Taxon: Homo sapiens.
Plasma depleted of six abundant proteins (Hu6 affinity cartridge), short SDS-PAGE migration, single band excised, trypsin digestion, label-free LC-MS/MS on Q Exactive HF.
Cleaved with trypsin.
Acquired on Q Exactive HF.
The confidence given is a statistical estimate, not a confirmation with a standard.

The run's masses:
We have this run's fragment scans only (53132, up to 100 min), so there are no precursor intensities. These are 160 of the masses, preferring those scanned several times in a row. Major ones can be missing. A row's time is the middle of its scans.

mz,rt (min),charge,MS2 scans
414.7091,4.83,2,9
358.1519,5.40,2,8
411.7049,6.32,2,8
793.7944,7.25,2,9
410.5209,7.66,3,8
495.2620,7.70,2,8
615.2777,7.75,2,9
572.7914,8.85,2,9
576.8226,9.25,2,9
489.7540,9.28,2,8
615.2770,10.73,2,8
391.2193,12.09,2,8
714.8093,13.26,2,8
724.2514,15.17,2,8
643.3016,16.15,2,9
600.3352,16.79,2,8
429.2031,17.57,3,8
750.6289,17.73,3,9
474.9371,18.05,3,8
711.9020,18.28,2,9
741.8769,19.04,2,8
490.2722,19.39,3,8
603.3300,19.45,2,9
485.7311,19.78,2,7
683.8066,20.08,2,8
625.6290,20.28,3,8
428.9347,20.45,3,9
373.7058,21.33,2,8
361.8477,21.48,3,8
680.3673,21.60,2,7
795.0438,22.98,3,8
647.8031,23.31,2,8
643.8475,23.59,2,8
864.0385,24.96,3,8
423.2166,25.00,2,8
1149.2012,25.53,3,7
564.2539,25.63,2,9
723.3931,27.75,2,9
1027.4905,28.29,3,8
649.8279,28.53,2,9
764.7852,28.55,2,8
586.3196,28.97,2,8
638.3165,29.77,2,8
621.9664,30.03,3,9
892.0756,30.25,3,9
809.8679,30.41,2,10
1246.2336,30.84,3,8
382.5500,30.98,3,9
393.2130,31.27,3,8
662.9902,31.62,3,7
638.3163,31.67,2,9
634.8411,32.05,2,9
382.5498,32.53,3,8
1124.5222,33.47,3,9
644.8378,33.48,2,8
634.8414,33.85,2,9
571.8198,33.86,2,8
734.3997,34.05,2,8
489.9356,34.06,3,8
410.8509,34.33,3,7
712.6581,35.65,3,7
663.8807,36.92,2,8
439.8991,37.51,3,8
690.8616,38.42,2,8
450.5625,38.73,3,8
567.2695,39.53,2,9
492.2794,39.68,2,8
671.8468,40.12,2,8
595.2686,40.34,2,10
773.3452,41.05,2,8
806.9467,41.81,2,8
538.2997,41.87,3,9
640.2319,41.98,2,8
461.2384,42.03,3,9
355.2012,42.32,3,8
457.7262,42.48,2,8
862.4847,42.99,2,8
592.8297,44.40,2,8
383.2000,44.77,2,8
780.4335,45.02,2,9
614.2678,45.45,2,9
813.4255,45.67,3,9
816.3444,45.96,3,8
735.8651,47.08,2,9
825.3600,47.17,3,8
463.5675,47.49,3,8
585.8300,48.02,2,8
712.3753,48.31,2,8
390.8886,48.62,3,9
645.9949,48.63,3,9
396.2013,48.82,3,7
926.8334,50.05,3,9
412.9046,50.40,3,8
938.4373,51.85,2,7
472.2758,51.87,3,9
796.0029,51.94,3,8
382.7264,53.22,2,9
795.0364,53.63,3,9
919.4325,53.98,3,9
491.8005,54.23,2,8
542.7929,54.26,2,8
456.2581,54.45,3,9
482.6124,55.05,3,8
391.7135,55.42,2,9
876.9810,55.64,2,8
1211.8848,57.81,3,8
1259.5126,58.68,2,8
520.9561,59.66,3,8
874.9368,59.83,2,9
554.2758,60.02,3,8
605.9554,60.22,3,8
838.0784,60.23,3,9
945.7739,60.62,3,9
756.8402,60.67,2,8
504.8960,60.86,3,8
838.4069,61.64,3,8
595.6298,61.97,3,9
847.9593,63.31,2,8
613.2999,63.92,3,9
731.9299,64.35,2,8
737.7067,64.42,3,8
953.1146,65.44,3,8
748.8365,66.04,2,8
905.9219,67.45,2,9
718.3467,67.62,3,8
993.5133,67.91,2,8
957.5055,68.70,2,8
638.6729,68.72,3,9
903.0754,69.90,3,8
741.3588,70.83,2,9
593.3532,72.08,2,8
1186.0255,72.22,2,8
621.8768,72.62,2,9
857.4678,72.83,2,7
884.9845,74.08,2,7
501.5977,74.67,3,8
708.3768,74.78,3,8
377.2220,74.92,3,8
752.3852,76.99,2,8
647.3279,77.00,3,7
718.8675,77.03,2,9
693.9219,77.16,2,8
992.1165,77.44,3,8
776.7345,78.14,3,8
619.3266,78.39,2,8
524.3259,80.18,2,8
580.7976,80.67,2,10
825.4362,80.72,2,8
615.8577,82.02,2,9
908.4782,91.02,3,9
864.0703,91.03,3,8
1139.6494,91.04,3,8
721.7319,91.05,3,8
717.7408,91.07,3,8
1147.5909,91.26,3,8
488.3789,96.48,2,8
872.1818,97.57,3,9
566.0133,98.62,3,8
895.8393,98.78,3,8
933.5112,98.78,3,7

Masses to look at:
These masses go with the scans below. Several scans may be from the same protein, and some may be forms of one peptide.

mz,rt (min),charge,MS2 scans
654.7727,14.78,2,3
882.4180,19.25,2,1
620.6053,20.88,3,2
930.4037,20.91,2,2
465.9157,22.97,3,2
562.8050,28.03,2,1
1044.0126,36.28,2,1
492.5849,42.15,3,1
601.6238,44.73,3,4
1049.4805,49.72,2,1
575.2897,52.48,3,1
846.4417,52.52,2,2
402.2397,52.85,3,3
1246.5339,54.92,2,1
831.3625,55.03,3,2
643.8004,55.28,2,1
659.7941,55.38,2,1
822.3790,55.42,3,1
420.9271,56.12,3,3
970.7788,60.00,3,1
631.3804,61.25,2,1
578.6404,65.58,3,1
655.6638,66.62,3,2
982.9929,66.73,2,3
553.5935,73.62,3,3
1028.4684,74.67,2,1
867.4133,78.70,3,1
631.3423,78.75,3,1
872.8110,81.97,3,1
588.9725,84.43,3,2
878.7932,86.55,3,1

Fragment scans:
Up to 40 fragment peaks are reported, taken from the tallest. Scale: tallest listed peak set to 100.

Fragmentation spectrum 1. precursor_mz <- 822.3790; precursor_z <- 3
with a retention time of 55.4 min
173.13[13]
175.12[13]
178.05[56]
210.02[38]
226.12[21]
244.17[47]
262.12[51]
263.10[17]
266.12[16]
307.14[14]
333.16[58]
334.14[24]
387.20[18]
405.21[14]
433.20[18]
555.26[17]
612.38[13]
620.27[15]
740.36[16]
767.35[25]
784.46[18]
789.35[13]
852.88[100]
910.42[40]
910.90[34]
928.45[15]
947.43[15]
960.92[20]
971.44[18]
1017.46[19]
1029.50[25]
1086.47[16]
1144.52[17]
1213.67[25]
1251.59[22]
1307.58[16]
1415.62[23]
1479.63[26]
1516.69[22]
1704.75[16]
Sequence: FNAVLTN[+0.9840]PQGDYDTSTGKFTC[+57.0215]K
Confidence in the match: 95%
Not ruled out: -
Annotation:
226.12 → int(PQ)
262.12 → b2
307.14 → y2
333.16 → b3
555.26 → y4
852.88 → y15^2
928.45 → y8
947.43 → b18-17^2
960.92 → y17^2
1017.46 → y18^2
1029.50 → y9
1144.52 → y10
1307.58 → y11
1479.63 → y13
1704.75 → y15

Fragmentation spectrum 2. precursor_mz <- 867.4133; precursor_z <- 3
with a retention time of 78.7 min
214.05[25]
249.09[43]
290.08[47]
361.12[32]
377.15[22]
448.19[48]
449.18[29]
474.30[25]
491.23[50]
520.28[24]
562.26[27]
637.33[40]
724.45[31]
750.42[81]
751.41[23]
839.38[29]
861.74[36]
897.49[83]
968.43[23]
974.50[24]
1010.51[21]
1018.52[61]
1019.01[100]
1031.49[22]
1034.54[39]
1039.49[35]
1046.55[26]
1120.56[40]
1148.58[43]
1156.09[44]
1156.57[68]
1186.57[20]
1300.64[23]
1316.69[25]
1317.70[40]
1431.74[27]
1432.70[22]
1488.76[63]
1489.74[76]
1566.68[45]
Sequence: C[+57.0215]Q[+0.9840]AYESNRESLLNHFLYEVAR
Confidence in the match: 90%
Not ruled out: -
Annotation:
290.08 → b2
361.12 → b3
637.33 → y5
750.42 → y6
861.74 → prec-17^3
897.49 → y7
974.50 → y16^2
1034.54 → y8
1120.56 → y18^2
1148.58 → y9
1156.09 → y19^2
1566.68 → b13

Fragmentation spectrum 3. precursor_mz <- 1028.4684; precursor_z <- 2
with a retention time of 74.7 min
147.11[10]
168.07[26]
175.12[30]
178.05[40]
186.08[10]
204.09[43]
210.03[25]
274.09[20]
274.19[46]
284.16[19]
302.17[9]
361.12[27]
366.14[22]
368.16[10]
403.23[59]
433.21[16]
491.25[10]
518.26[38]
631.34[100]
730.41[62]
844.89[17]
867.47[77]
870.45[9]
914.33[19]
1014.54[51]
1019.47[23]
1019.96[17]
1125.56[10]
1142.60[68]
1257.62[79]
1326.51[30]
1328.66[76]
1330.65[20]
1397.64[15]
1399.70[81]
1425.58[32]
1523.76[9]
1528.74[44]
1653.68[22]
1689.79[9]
Sequence: YGFC[+57.0215]EAADQFHVLDEVR
Confidence in the match: 99%
Not ruled out: -
Annotation:
175.12 → y1
274.19 → y2
361.12 → int(C[+57.0215]EA)
368.16 → b3
403.23 → y3
518.26 → y4
631.34 → y5
730.41 → y6
844.89 → y14^2
867.47 → y7
914.33 → b8
1014.54 → y8
1019.47 → prec-18^2
1019.96 → prec-17^2
1125.56 → y9-17
1142.60 → y9
1257.62 → y10
1326.51 → b11
1328.66 → y11
1399.70 → y12
1425.58 → b12
1528.74 → y13
1653.68 → b14

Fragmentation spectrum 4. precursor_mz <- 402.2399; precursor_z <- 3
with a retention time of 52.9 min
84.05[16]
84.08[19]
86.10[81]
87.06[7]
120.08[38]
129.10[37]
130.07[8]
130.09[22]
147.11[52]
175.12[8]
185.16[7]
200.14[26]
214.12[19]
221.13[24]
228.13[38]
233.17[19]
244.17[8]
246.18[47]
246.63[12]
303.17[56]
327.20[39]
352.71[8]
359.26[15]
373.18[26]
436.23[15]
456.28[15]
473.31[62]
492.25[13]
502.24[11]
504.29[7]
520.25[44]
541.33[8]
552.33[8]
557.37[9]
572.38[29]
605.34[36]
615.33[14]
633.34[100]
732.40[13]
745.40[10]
Sequence: TDRFLVNLVK
Confidence in the match: 99%
Not ruled out: -
Annotation:
84.08 → imm(K-17)
86.10 → imm(L/I)
87.06 → imm(N)
120.08 → imm(F)
129.10 → y1-18
130.09 → y1-17
147.11 → y1
200.14 → int(NL-28)
214.12 → int(VN)
228.13 → int(NL)
246.18 → y2
327.20 → int(LVN)
359.26 → y3
373.18 → b3
456.28 → y4-17
473.31 → y4
492.25 → a4
502.24 → b4-18
520.25 → b4
552.33 → y9^2
572.38 → y5
605.34 → a5
615.33 → b5-18
633.34 → b5
732.40 → b6

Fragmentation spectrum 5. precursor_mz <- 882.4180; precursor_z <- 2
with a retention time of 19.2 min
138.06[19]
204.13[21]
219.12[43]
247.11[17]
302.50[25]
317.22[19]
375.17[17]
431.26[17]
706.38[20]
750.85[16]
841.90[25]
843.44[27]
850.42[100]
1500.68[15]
Sequence: M[+15.9949]VQQEC[+57.0215]KHFQNLGK via the M+1 peak
Confidence in the match: 60%
Not ruled out: M[+15.9949]VQQ[+0.9840]EC[+57.0215]KHFQNLGK (35%)
Deamidation and a 13C precursor both add about 1 Da.
Annotation, assuming the first:
204.13 → y2
219.12 → a2
247.11 → b2
317.22 → y3
375.17 → b3
431.26 → y4
706.38 → y6
843.44 → y7

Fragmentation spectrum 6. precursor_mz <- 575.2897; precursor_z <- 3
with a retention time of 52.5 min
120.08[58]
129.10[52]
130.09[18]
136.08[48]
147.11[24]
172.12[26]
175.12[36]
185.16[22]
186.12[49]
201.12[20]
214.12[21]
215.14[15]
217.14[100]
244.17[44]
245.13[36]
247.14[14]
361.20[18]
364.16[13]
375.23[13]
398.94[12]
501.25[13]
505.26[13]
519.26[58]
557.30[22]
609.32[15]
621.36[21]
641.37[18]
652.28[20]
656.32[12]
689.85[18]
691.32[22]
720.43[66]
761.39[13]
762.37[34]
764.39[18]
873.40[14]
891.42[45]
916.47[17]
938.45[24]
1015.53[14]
Sequence: MLTPEHVFIHPGW[+31.9898]K
Confidence in the match: 85%
Not ruled out: -
Annotation:
120.08 → imm(F)
129.10 → y1-18
130.09 → y1-17
147.11 → y1
217.14 → a2
245.13 → b2
364.16 → int(PEH)
501.25 → y4-18
519.26 → y4
656.32 → y5
689.85 → y11^2
691.32 → b6-18
916.47 → y7
1015.53 → y8

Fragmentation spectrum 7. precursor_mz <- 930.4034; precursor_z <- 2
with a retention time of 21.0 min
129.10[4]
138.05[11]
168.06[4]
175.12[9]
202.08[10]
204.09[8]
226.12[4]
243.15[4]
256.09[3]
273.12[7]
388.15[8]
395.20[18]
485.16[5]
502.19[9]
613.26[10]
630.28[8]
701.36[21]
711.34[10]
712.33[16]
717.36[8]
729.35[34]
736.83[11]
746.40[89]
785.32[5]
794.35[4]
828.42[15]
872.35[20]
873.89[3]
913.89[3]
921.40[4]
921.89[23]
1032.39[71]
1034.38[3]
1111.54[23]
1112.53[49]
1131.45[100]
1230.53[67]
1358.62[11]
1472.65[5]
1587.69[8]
Sequence: NSADNKVVC[+57.0215]SC[+57.0215]TEGYR
Confidence in the match: 99%
Not ruled out: -
Annotation:
175.12 → y1
202.08 → b2
243.15 → int(NK)
256.09 → b3-17
273.12 → b3
388.15 → b4
395.20 → y3
485.16 → b5-17
502.19 → b5
613.26 → b6-17
630.28 → b6
711.34 → b7-18
712.33 → b7-17
729.35 → b7
736.83 → y12^2
785.32 → y6
794.35 → y13^2
828.42 → b8
872.35 → y7
921.40 → prec-18^2
921.89 → prec-17^2
1032.39 → y8
1131.45 → y9
1230.53 → y10
1358.62 → y11
1472.65 → y12
1587.69 → y13

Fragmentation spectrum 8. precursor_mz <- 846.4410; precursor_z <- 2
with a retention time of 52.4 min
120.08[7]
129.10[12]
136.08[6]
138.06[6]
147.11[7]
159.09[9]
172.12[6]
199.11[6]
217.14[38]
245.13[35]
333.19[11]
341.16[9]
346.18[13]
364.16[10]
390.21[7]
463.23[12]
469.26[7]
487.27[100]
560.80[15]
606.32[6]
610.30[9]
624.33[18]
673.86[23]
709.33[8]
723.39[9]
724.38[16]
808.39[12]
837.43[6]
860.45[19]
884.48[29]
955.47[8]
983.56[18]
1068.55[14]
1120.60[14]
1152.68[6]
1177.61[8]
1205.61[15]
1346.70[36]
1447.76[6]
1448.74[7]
Against scan 6, this peptide measures about 31.98 Da lighter. The peaks in common include that scan's b2 and y1. Shifted by that mass, divided by the ion's charge: that scan's y4 to 487.27, y5 to 624.33, y7 to 884.48, y8 to 983.56, y11^2 to 673.86.
Sequence: MLTPEHVFIHPGWK
Confidence in the match: 99%
Not ruled out: -
Annotation:
120.08 → imm(F)
129.10 → y1-18
147.11 → y1
159.09 → imm(W)
199.11 → int(TP)
217.14 → a2
245.13 → b2
333.19 → y2
341.16 → int(PGW)
346.18 → b3
364.16 → int(PEH)
390.21 → y3
463.23 → int(PEHV)
469.26 → y4-18
487.27 → y4
560.80 → y9^2
610.30 → int(PEHVF)
624.33 → y5
673.86 → y11^2
709.33 → b6
723.39 → int(PEHVFI)
724.38 → y12^2
808.39 → b7
837.43 → prec-18^2
884.48 → y7
955.47 → b8
983.56 → y8
1068.55 → b9
1120.60 → y9
1177.61 → a10
1205.61 → b10
1346.70 → y11
1447.76 → y12

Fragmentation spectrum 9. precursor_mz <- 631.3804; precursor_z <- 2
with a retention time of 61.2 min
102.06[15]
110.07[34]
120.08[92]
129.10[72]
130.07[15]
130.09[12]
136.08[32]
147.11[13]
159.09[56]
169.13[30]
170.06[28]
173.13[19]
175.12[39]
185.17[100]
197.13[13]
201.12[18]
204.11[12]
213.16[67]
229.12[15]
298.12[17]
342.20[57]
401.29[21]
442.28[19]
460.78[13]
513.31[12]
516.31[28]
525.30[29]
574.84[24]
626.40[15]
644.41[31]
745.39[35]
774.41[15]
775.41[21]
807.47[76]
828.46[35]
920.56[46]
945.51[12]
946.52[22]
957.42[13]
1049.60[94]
Sequence: IVQ[+0.9840]IYKDLLR
Confidence in the match: 99%
Not ruled out: -
Annotation:
136.08 → imm(Y)
175.12 → y1
185.17 → a2
201.12 → int(VQ[+0.9840]-28)
213.16 → b2
229.12 → int(VQ[+0.9840])
342.20 → b3
401.29 → y3
460.78 → y7^2
516.31 → y4
525.30 → y8^2
574.84 → y9^2
626.40 → y5-18
644.41 → y5
807.47 → y6
920.56 → y7
1049.60 → y8

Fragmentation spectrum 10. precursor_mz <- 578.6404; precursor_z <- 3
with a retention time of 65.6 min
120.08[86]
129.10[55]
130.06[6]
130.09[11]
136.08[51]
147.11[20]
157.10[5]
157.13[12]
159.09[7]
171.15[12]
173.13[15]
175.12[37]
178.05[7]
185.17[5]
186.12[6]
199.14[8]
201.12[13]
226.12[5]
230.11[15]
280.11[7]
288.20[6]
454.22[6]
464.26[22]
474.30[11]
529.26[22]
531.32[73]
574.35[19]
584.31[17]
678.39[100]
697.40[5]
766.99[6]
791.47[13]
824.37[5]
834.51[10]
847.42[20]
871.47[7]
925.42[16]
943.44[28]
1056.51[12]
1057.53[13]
Sequence: GKVEDPESTLFGSVIR
Confidence in the match: 99%
Not ruled out: -
Annotation:
120.08 → imm(F)
175.12 → y1
186.12 → b2
288.20 → y2
474.30 → y4
529.26 → b5
531.32 → y5
678.39 → y6
791.47 → y7
824.37 → b8-18
925.42 → b9-18
943.44 → b9
1056.51 → b10

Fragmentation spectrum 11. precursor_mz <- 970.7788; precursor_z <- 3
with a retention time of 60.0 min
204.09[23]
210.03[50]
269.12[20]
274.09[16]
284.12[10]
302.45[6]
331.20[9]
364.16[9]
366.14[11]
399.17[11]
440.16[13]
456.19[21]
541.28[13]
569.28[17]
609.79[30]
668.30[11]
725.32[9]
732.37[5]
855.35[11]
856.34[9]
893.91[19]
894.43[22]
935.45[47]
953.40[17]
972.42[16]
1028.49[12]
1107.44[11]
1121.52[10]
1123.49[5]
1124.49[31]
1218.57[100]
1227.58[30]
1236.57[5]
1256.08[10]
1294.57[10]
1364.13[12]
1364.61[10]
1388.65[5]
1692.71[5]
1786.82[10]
Sequence: NGPMGPPGM[+31.9898]PGVPGPM[+15.9949]GIPGEPGEEGRYK
Confidence in the match: 25%
Not ruled out: NGPMGPPGM[+31.9898]PGVP[+15.9949]GPMGIPGEPGEEGRYK (15%)
The peaks do not settle the modification site.
Annotation, assuming the first:
269.12 → b3
284.12 → int(PGE)
399.17 → int(PGPM[+15.9949])
440.16 → b5-17
456.19 → int(PGPM[+15.9949]G)
569.28 → int(PGPM[+15.9949]GI)
609.79 → y11^2
893.91 → y17^2
935.45 → y8
1107.44 → b12-17
1121.52 → y10
1124.49 → b12
1218.57 → y11
1227.58 → y24^2
1256.08 → y25^2
1786.82 → y17

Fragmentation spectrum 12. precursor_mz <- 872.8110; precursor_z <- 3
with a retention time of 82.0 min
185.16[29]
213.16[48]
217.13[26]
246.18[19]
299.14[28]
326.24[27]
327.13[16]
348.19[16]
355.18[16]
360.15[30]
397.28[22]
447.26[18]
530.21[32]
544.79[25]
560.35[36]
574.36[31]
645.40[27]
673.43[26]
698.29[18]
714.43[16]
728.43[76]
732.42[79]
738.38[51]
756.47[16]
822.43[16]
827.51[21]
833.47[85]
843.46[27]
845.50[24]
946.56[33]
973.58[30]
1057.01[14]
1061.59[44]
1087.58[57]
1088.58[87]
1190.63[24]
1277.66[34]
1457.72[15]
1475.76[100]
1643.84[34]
Sequence: no peptide assigned

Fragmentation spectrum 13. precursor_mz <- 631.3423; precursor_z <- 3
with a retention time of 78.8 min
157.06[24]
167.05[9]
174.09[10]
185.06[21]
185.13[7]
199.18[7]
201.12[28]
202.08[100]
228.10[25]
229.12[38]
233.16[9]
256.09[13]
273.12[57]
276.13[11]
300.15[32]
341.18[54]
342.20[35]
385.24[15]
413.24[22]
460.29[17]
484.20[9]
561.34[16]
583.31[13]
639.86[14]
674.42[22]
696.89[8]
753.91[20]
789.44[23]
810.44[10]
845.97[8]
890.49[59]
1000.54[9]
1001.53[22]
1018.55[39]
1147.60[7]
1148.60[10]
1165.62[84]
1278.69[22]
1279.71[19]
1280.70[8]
Sequence: SNALDIIFQTDLTGQKK
Confidence in the match: 99%
Not ruled out: -
Annotation:
174.09 → a2
185.06 → b2-17
185.13 → int(AL)
201.12 → int(LD-28)
202.08 → b2
229.12 → int(LD)
256.09 → b3-17
273.12 → b3
276.13 → int(FQ)
300.15 → int(ALD)
342.20 → int(LDI)
413.24 → int(ALDI)
460.29 → y4
484.20 → b5-17
561.34 → y5
583.31 → y10^2
639.86 → y11^2
674.42 → y6
753.91 → y13^2
789.44 → y7
810.44 → y14^2
845.97 → y15^2
890.49 → y8
1000.54 → y9-18
1001.53 → y9-17
1018.55 → y9
1147.60 → y10-18
1148.60 → y10-17
1165.62 → y10
1278.69 → y11

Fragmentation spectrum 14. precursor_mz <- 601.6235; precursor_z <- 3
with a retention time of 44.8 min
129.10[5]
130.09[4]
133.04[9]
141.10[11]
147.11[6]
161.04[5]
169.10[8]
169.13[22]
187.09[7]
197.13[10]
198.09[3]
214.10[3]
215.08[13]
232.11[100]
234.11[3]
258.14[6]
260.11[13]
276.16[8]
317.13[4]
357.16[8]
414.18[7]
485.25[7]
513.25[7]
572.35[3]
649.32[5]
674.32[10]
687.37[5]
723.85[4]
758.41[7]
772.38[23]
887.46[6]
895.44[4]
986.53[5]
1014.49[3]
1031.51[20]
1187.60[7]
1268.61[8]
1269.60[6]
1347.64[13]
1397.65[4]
Sequence: C[+57.0215]VPVC[+57.0215]GVPREPFEEK
Confidence in the match: 99%
Not ruled out: -
Annotation:
129.10 → y1-18
130.09 → y1-17
133.04 → a1
147.11 → y1
169.13 → int(VP-28)
197.13 → int(VP)
232.11 → a2
258.14 → y2-18
260.11 → b2
276.16 → y2
317.13 → int(VC[+57.0215]G)
357.16 → b3
414.18 → int(PVC[+57.0215]G)
513.25 → int(PVC[+57.0215]GV)
649.32 → y5
674.32 → y11^2
723.85 → y12^2
772.38 → y13^2
1014.49 → y8-17
1031.51 → y8
1187.60 → y10
1347.64 → y11

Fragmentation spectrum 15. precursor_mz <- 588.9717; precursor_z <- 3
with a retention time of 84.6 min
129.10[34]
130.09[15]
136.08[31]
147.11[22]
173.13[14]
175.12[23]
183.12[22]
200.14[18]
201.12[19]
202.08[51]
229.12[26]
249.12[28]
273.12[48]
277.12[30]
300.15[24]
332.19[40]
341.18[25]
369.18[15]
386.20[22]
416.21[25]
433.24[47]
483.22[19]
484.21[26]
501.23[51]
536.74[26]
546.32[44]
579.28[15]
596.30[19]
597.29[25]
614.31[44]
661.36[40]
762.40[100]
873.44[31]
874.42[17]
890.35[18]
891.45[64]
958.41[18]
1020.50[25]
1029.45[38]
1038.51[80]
Compared with scan 13, the neutral mass is about 127.11 Da lighter. The peaks in common include scan 13's b2 and b3. Moved by the same mass: that scan's y9 to 891.45 (y8 here), y10 to 1038.51 (y9 here).
Sequence: SNALDIIFQ[+0.9840]TDLTGQK
Confidence in the match: 99%
Not ruled out: -
Annotation:
129.10 → y1-18
130.09 → y1-17
147.11 → y1
201.12 → int(LD-28)
202.08 → b2
229.12 → int(LD)
249.12 → int(FQ[+0.9840]-28)
273.12 → b3
277.12 → int(FQ[+0.9840])
300.15 → int(ALD)
332.19 → y3
369.18 → b4-17
386.20 → b4
416.21 → y4-17
433.24 → y4
483.22 → b5-18
484.21 → b5-17
501.23 → b5
546.32 → y5
596.30 → b6-18
597.29 → b6-17
614.31 → b6
661.36 → y6
762.40 → y7
873.44 → y8-18
874.42 → y8-17
891.45 → y8
1020.50 → y9-18
1038.51 → y9

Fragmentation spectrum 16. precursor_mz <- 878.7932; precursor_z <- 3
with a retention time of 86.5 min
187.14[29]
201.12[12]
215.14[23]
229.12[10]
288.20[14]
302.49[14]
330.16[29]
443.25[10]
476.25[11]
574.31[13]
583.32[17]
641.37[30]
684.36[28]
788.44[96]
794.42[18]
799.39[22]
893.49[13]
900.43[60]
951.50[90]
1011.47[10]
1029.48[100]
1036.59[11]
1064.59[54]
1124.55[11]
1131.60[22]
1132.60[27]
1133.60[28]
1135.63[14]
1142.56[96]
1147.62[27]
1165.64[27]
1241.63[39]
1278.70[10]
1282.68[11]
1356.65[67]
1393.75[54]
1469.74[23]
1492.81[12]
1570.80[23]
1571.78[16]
Sequence: RGGLGSLFYLTLDVLETDC[+57.0215]HVLR
Confidence in the match: 99%
Not ruled out: -
Annotation:
187.14 → int(LT-28)
201.12 → int(SL)
215.14 → int(LT)
229.12 → int(LD)
288.20 → y2
330.16 → int(TLD)
443.25 → int(LTLD)
476.25 → b9^2
574.31 → b11-18^2
583.32 → b11^2
641.37 → b7
684.36 → y5
788.44 → b8
799.39 → y6
900.43 → y7
951.50 → b9
1011.47 → y8-18
1029.48 → y8
1036.59 → a10
1064.59 → b10
1124.55 → b20^2
1142.56 → y9
1147.62 → b11-18
1165.64 → b11
1241.63 → y10
1278.70 → b12
1356.65 → y11
1393.75 → b13
1469.74 → y12
1492.81 → b14
1570.80 → y13

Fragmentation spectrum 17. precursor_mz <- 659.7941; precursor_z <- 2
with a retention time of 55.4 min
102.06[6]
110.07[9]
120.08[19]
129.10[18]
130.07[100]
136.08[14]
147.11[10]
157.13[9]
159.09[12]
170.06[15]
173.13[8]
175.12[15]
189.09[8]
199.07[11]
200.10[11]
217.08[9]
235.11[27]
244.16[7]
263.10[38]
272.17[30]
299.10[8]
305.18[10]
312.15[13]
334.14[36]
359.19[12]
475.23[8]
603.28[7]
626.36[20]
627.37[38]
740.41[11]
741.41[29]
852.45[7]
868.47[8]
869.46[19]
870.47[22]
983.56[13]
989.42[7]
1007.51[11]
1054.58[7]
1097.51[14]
Sequence: ESLSSYW[+31.9898]ESAK
Confidence in the match: 30%
Not ruled out: -
Annotation:
102.06 → a1
129.10 → y1-18
136.08 → imm(Y)
147.11 → y1
159.09 → imm(W)
189.09 → a2
199.07 → b2-18
217.08 → b2
305.18 → y3
312.15 → b3-18
989.42 → y8

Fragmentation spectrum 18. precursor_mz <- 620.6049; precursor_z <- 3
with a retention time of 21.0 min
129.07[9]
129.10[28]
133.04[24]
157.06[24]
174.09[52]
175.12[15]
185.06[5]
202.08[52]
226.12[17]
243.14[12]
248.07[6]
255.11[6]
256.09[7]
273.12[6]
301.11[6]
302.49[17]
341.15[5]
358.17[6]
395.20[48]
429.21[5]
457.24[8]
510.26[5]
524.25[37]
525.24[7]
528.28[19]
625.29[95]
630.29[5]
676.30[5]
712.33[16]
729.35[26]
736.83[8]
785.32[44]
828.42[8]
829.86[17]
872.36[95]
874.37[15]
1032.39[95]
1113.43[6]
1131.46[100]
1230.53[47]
Same neutral mass as scan 7, at another charge and at about the same time. Recurring here: that scan's y1, y3, y6, y7, y8, y9, y10 and y12^2.
Sequence: NSADNKVVC[+57.0215]SC[+57.0215]TEGYR
Confidence in the match: 99%
Not ruled out: -
Annotation:
133.04 → imm(C(cam))
174.09 → a2
175.12 → y1
185.06 → b2-17
202.08 → b2
243.14 → int(NK)
248.07 → int(C[+57.0215]S)
255.11 → b3-18
256.09 → b3-17
273.12 → b3
301.11 → int(ADN)
358.17 → int(DNK)
395.20 → y3
429.21 → int(ADNK)
457.24 → int(DNKV)
524.25 → y4
625.29 → y5
630.29 → b6
712.33 → b7-17
729.35 → b7
736.83 → y12^2
785.32 → y6
828.42 → b8
829.86 → y14^2
872.36 → y7
1032.39 → y8
1131.46 → y9
1230.53 → y10

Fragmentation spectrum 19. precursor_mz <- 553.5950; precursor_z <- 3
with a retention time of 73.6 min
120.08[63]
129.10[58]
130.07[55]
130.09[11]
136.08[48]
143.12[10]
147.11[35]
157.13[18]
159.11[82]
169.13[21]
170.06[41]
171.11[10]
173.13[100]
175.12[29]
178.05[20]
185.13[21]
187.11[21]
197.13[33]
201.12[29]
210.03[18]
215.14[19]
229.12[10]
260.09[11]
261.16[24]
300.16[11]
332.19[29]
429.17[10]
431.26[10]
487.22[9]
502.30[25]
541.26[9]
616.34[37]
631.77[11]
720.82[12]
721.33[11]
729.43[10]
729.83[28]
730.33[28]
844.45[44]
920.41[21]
Sequence: no confident match

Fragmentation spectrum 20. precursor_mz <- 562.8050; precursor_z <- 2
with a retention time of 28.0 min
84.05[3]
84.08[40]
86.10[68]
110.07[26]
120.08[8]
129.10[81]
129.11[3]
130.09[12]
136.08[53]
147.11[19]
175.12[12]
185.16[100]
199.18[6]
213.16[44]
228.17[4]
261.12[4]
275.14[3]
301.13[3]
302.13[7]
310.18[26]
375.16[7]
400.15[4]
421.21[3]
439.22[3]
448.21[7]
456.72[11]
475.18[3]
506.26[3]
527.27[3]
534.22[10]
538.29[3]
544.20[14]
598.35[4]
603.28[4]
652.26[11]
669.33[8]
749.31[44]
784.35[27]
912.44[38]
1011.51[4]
Sequence: LVKDMVEYK
Confidence in the match: 99%
Not ruled out: -
Annotation:
84.05 → imm(E-18)
84.08 → imm(K-17)
86.10 → imm(L/I)
129.10 → y1-18
130.09 → y1-17
136.08 → imm(Y)
147.11 → y1
185.16 → a2
213.16 → b2
228.17 → int(VK)
310.18 → y2
421.21 → y3-18
439.22 → y3
448.21 → y7-17^2
456.72 → y7^2
506.26 → y8^2
538.29 → y4
669.33 → y5
784.35 → y6
1011.51 → y8

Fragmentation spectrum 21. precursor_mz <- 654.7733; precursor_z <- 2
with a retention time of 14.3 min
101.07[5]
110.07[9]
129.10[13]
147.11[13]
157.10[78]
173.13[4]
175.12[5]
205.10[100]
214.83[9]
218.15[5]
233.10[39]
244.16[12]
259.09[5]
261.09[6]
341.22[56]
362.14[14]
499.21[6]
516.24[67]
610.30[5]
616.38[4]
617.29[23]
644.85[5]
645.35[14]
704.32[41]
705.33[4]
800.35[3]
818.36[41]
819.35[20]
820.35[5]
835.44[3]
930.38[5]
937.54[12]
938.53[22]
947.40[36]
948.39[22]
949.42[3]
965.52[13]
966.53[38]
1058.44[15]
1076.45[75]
Sequence: TMQ[+0.9840]ENSTPRED
Confidence in the match: 99%
Not ruled out: -
Annotation:
205.10 → a2
233.10 → b2
259.09 → int(Q[+0.9840]E)
261.09 → int(MQ[+0.9840])
362.14 → b3
499.21 → y4-17
516.24 → y4
617.29 → y5
704.32 → y6
800.35 → y7-18
818.36 → y7
930.38 → y8-17
947.40 → y8
1058.44 → y9-18
1076.45 → y9

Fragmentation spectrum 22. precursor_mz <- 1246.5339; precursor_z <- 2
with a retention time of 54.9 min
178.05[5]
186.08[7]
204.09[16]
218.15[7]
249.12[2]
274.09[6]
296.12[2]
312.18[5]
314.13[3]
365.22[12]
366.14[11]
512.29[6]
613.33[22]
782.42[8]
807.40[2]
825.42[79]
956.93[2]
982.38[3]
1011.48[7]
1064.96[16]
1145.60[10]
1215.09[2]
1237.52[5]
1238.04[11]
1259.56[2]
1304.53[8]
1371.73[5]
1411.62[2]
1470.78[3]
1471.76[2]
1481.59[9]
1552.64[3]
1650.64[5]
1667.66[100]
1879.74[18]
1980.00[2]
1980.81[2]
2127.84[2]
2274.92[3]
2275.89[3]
Sequence: FTDSENVC[+57.0215]QERDADPDTFFAK
Confidence in the match: 98%
Not ruled out: -
Annotation:
218.15 → y2
249.12 → b2
296.12 → int(PDT-18)
314.13 → int(PDT)
365.22 → y3
512.29 → y4
613.33 → y5
807.40 → y7-18
825.42 → y7
956.93 → y16^2
982.38 → b17-17^2
1011.48 → y9
1064.96 → y18^2
1237.52 → prec-18^2
1481.59 → b12
1552.64 → b13
1650.64 → b14-17
1667.66 → b14
1879.74 → b16
2127.84 → b18
2274.92 → b19

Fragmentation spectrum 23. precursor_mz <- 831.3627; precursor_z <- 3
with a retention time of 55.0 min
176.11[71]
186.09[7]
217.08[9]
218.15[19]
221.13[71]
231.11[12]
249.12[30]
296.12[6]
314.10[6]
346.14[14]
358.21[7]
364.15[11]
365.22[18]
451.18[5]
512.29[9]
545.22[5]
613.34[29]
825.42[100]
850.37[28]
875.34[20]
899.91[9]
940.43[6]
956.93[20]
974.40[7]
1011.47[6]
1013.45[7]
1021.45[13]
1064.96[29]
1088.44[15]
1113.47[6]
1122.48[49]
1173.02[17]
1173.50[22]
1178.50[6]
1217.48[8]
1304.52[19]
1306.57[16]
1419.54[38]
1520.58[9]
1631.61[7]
The same neutral mass as scan 22, at another charge and at about the same time. Shared peaks include that scan's y2, y3, y4, y5, y7, y9, y16^2 and y18^2.
Sequence: FTDSENVC[+57.0215]QERDADPDTFFAK
Confidence in the match: 99%
Not ruled out: -
Annotation:
217.08 → int(TD)
218.15 → y2
221.13 → a2
231.11 → b2-18
249.12 → b2
346.14 → b3-18
364.15 → b3
365.22 → y3
451.18 → b4
512.29 → y4
613.34 → y5
825.42 → y7
850.37 → y14^2
899.91 → y15^2
956.93 → y16^2
1011.47 → y9
1021.45 → y17^2
1064.96 → y18^2
1113.47 → y19-18^2
1122.48 → y19^2
1173.02 → y20^2
1173.50 → b20^2

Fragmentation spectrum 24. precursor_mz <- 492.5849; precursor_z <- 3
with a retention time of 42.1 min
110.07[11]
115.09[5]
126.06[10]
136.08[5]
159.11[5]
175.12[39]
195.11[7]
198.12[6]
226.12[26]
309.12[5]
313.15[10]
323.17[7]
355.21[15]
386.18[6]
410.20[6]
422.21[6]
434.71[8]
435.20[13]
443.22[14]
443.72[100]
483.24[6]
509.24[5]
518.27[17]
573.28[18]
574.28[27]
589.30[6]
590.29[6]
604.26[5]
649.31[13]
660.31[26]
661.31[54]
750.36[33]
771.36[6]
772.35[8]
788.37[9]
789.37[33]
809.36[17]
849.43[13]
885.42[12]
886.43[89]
Sequence: SLSEPEELVRC[+57.0215]R via the M+1 peak
Confidence in the match: 25%
Not ruled out: DNNEEKKSGLSVR (5%)
Another sequence also explains some of the peaks.
Annotation, assuming the first:
175.12 → y1
772.35 → b7
885.42 → b8
886.43 → b8+i

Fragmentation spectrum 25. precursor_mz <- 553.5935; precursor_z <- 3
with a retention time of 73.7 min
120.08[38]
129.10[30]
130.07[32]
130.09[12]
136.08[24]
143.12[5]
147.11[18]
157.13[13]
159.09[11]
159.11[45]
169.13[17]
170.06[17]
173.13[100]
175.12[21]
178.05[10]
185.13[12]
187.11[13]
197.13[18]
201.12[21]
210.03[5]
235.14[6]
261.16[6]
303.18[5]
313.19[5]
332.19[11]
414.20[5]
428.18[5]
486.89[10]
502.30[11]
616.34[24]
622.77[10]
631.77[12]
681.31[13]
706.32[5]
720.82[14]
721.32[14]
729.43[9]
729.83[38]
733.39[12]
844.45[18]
Sequence: SLPVSDSVLSGFEQR and a calcium ion in place of two protons (+37.947 Da), position not fixed by the fragments
Confidence in the match: 40%
Not ruled out: -
Annotation:
120.08 → imm(F)
159.11 → int(VS-28)
169.13 → int(PV-28)
173.13 → a2
175.12 → y1
187.11 → int(VS)
197.13 → int(PV)
201.12 → b2
303.18 → y2
486.89 → y13^3
622.77 → y11-18^2
631.77 → y11^2
681.31 → y12^2
720.82 → y13-18^2
721.32 → y13-17^2
729.83 → y13^2

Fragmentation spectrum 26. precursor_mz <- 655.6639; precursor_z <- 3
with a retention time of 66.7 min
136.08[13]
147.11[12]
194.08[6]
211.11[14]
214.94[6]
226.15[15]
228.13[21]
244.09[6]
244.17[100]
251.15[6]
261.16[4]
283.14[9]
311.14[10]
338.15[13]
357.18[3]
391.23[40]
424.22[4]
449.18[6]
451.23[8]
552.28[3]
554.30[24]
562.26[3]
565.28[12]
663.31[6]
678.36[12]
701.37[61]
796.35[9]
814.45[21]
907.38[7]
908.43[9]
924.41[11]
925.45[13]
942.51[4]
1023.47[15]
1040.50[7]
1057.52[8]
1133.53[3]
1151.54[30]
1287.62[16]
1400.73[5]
Sequence: VQEAHLTEDQIFYFPK
Confidence in the match: 99%
Not ruled out: -
Annotation:
136.08 → imm(Y)
147.11 → y1
211.11 → b2-17
226.15 → y2-18
228.13 → b2
244.09 → int(DQ)
244.17 → y2
251.15 → int(HL)
261.16 → int(IF)
283.14 → b5^2
311.14 → int(FY)
338.15 → int(EAH)
357.18 → b3
391.23 → y3
424.22 → int(IFY)
451.23 → int(EAHL)
554.30 → y4
565.28 → b5
678.36 → b6
701.37 → y5
814.45 → y6
908.43 → b8
942.51 → y7
1023.47 → b9
1040.50 → y8-17
1057.52 → y8
1133.53 → b10-18
1151.54 → b10
1287.62 → y10
1400.73 → y11

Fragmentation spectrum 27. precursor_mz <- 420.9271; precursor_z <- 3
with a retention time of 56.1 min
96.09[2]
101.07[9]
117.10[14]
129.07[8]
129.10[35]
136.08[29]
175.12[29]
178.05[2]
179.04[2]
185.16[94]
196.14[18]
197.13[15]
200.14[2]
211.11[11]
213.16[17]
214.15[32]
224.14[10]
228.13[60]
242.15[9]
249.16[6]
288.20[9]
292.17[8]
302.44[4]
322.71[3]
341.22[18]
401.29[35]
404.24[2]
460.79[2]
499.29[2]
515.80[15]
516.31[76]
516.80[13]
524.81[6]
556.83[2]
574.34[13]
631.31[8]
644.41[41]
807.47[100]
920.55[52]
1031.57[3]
Relative to scan 9, this peptide measures about 0.99 Da lighter. Recurring here: scan 9's b2, y1, y3, y4, y5, y6 and y7. Shifted by that mass, divided by the ion's charge: scan 9's b3 to 341.22, y8^2 to 524.81, y9^2 to 574.34.
Sequence: IVQIYKDLLR
Confidence in the match: 99%
Not ruled out: -
Annotation:
101.07 → imm(Q)
136.08 → imm(Y)
175.12 → y1
185.16 → a2
200.14 → int(VQ-28)
213.16 → b2
214.15 → int(QI-28)
228.13 → int(VQ)
242.15 → int(QI)
288.20 → y2
292.17 → int(YK)
322.71 → y5^2
341.22 → b3
401.29 → y3
404.24 → y6^2
499.29 → y4-17
515.80 → y8-18^2
516.31 → y4
524.81 → y8^2
574.34 → y9^2
644.41 → y5
807.47 → y6
920.55 → y7

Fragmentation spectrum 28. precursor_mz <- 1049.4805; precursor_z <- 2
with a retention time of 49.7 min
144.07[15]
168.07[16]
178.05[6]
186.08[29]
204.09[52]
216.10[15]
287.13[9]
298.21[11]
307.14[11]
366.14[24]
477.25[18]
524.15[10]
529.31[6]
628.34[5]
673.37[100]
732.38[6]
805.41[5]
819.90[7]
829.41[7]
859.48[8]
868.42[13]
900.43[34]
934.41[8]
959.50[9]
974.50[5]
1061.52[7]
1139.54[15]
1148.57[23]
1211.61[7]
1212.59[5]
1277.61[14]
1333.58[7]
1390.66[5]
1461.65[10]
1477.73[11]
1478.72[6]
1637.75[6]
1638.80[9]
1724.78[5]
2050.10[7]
Sequence: SQASSC[+57.0215]SLQ[+0.9840]SSDSVPVGLC[+57.0215]K
Confidence in the match: 99%
Not ruled out: -
Annotation:
216.10 → b2
287.13 → b3
307.14 → y2
477.25 → y4
673.37 → y6
859.48 → y8
974.50 → y9
1061.52 → y10
1148.57 → y11
1277.61 → y12
1477.73 → y14
1637.75 → y15
1724.78 → y16

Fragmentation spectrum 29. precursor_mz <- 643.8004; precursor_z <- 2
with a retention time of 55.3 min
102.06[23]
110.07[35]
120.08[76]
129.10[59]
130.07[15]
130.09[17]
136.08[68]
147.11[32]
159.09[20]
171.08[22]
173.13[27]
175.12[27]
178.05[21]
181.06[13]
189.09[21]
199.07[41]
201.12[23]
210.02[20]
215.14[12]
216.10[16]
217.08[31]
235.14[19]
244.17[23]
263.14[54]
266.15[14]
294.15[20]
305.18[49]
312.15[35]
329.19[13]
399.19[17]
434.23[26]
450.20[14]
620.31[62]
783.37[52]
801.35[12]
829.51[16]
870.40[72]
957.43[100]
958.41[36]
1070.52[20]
Sequence: ESLSSYWESAK
Confidence in the match: 99%
Not ruled out: -
Annotation:
102.06 → a1
129.10 → y1-18
130.09 → y1-17
136.08 → imm(Y)
147.11 → y1
159.09 → imm(W)
189.09 → a2
199.07 → b2-18
201.12 → y2-17
217.08 → b2
305.18 → y3
312.15 → b3-18
399.19 → b4-18
434.23 → y4
620.31 → y5
783.37 → y6
870.40 → y7
957.43 → y8
1070.52 → y9

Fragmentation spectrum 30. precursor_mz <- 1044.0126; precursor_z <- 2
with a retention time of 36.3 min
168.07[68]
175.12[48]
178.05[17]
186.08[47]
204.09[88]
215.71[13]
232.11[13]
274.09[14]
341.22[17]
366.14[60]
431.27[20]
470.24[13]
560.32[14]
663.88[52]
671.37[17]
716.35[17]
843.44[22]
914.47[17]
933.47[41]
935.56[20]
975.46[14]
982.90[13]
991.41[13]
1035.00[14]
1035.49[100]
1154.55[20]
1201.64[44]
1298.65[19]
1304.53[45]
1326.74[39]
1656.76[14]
Relative to scan 14, the neutral mass is about 284.16 Da heavier. Moved by the same mass, divided by the ion's charge: scan 14's y1 to 431.27 (y3 here), y2 to 560.32 (y4 here), y5 to 933.47 (y7 here), y13^2 to 914.47 (y15^2 here).
Sequence: C[+57.0215]VPVC[+57.0215]GVPREPFEEKQR
Confidence in the match: 90%
Not ruled out: -
Annotation:
175.12 → y1
232.11 → a2
431.27 → y3
560.32 → y4
914.47 → y15^2
933.47 → y7
1035.00 → prec-18^2
1035.49 → prec-17^2
1154.55 → b10
1298.65 → y10-17
1656.76 → b14

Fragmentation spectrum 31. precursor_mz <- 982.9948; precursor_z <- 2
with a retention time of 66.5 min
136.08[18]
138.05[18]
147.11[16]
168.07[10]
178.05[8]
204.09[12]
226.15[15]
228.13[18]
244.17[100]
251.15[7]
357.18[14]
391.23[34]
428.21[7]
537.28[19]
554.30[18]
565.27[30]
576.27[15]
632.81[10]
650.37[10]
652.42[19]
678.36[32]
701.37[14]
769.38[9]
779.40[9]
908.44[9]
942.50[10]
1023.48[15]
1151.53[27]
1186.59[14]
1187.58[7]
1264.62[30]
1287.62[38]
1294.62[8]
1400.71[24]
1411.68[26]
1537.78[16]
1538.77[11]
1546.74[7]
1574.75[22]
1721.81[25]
Same neutral mass as scan 26, in a different charge state and at about the same time. The peaks in common include scan 26's y1, y2, y3, y4, y5, y7, y10 and y11.
Sequence: VQEAHLTEDQIFYFPK
Confidence in the match: 99%
Not ruled out: -
Annotation:
136.08 → imm(Y)
147.11 → y1
226.15 → y2-18
228.13 → b2
244.17 → y2
251.15 → int(HL)
357.18 → b3
391.23 → y3
428.21 → b4
537.28 → y4-17
554.30 → y4
565.27 → b5
576.27 → b10^2
632.81 → b11^2
650.37 → a6
678.36 → b6
701.37 → y5
769.38 → y12^2
779.40 → b7
908.44 → b8
942.50 → y7
1023.48 → b9
1151.53 → b10
1186.59 → y9
1264.62 → b11
1287.62 → y10
1400.71 → y11
1411.68 → b12
1537.78 → y12
1574.75 → b13
1721.81 → b14

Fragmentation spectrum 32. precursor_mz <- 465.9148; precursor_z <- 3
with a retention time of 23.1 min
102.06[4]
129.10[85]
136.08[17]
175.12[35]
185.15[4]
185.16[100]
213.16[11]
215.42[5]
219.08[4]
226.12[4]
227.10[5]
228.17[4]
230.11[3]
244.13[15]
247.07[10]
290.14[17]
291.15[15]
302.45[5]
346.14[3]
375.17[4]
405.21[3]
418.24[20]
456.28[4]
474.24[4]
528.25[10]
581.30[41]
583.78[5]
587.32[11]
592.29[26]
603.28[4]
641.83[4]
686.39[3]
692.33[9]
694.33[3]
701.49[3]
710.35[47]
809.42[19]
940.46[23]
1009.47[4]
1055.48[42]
Relative to scan 20, the neutral mass is about 271.13 Da heavier. Shared peaks include that scan's b2. Moved by the same mass: that scan's y1 to 418.24 (y3 here), y2 to 581.30 (y4 here), y3 to 710.35 (y5 here), y4 to 809.42 (y6 here), y5 to 940.46 (y7 here).
Sequence: LVKDMVEYKDR
Confidence in the match: 99%
Not ruled out: -
Annotation:
102.06 → imm(E)
136.08 → imm(Y)
175.12 → y1
185.16 → a2
213.16 → b2
219.08 → int(DM-28)
228.17 → int(VK)
244.13 → int(KD)
247.07 → int(DM)
290.14 → y2
291.15 → y4^2
346.14 → int(DMV)
375.17 → int(KDM)
405.21 → y6^2
418.24 → y3
456.28 → b4
474.24 → int(VKDM)
528.25 → y8^2
581.30 → y4
583.78 → y9-17^2
587.32 → b5
592.29 → y9^2
641.83 → y10^2
686.39 → b6
692.33 → y5-18
710.35 → y5
809.42 → y6
940.46 → y7
1055.48 → y8

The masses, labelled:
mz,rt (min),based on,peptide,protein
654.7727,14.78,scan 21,TMQ[+0.9840]ENSTPRED,C1S
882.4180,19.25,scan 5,M[+15.9949]VQQEC[+57.0215]KHFQNLGK via the M+1 peak (uncertain),AFM
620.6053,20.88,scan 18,NSADNKVVC[+57.0215]SC[+57.0215]TEGYR,F9
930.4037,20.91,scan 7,NSADNKVVC[+57.0215]SC[+57.0215]TEGYR,F9
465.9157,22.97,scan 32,LVKDMVEYKDR,AFM
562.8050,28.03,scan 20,LVKDMVEYK,AFM
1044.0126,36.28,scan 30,C[+57.0215]VPVC[+57.0215]GVPREPFEEKQR,C1S
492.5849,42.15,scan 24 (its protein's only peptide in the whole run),SLSEPEELVRC[+57.0215]R via the M+1 peak (only a guess),"FAM53A, if the peptide is right (rests on one peptide)"
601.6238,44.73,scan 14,C[+57.0215]VPVC[+57.0215]GVPREPFEEK,C1S
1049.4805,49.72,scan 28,SQASSC[+57.0215]SLQ[+0.9840]SSDSVPVGLC[+57.0215]K,FETUB
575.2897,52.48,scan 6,MLTPEHVFIHPGW[+31.9898]K,C1S
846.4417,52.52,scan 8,MLTPEHVFIHPGWK,C1S
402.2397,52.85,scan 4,TDRFLVNLVK,AFM
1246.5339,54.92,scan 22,FTDSENVC[+57.0215]QERDADPDTFFAK,AFM
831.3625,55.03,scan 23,FTDSENVC[+57.0215]QERDADPDTFFAK,AFM
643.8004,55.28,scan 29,ESLSSYWESAK,APOC2
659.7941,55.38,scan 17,ESLSSYW[+31.9898]ESAK (only a guess),"APOC2, if the peptide is right"
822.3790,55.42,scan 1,FNAVLTN[+0.9840]PQGDYDTSTGKFTC[+57.0215]K,C1QC
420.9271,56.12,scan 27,IVQIYKDLLR,AFM
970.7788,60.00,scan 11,NGPMGPPGM[+31.9898]PGVPGPM[+15.9949]GIPGEPGEEGRYK (only a guess),"C1QC, if the peptide is right"
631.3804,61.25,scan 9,IVQ[+0.9840]IYKDLLR,AFM
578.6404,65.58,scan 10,GKVEDPESTLFGSVIR,C1S
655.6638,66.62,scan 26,VQEAHLTEDQIFYFPK,C8G
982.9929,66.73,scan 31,VQEAHLTEDQIFYFPK,C8G
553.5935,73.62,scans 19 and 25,SLPVSDSVLSGFEQR with a calcium ion in place of two protons (+37.947 Da) (unlocalised) (only a guess),"C8G, if the peptide is right"
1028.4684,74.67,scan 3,YGFC[+57.0215]EAADQFHVLDEVR,C8G
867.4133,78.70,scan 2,C[+57.0215]Q[+0.9840]AYESNRESLLNHFLYEVAR,AFM
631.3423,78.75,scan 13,SNALDIIFQTDLTGQKK,C1S
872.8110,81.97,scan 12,unlabelled,-
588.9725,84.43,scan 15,SNALDIIFQ[+0.9840]TDLTGQK,C1S
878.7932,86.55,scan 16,RGGLGSLFYLTLDVLETDC[+57.0215]HVLR,FETUB

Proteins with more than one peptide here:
- Scans 2, 4, 5, 9, 20, 22, 23, 27 and 32: 7 peptides of Afamin (AFM, P43652). These scans cover residues 66-76, 148-168, 333-353, 373-382, 411-424 and 547-556 of its 599 residues.
- Scans 3, 26 and 31: 2 peptides of Complement component C8 gamma chain (C8G, P07360). These scans cover residues 169-201 of its 202 residues. Scan 25 may belong here too.
- Scans 6, 8, 10, 13, 14, 15, 21 and 30: 7 peptides of Complement C1s subcomponent (C1S, P09871). These scans cover residues 265-281, 368-383, 421-437, 502-515 and 678-688 of its 688 residues.
- Scans 16 and 28: 2 peptides of Fetuin-B (FETUB, Q9UGM5). These scans cover residues 75-97 and 219-238 of its 382 residues.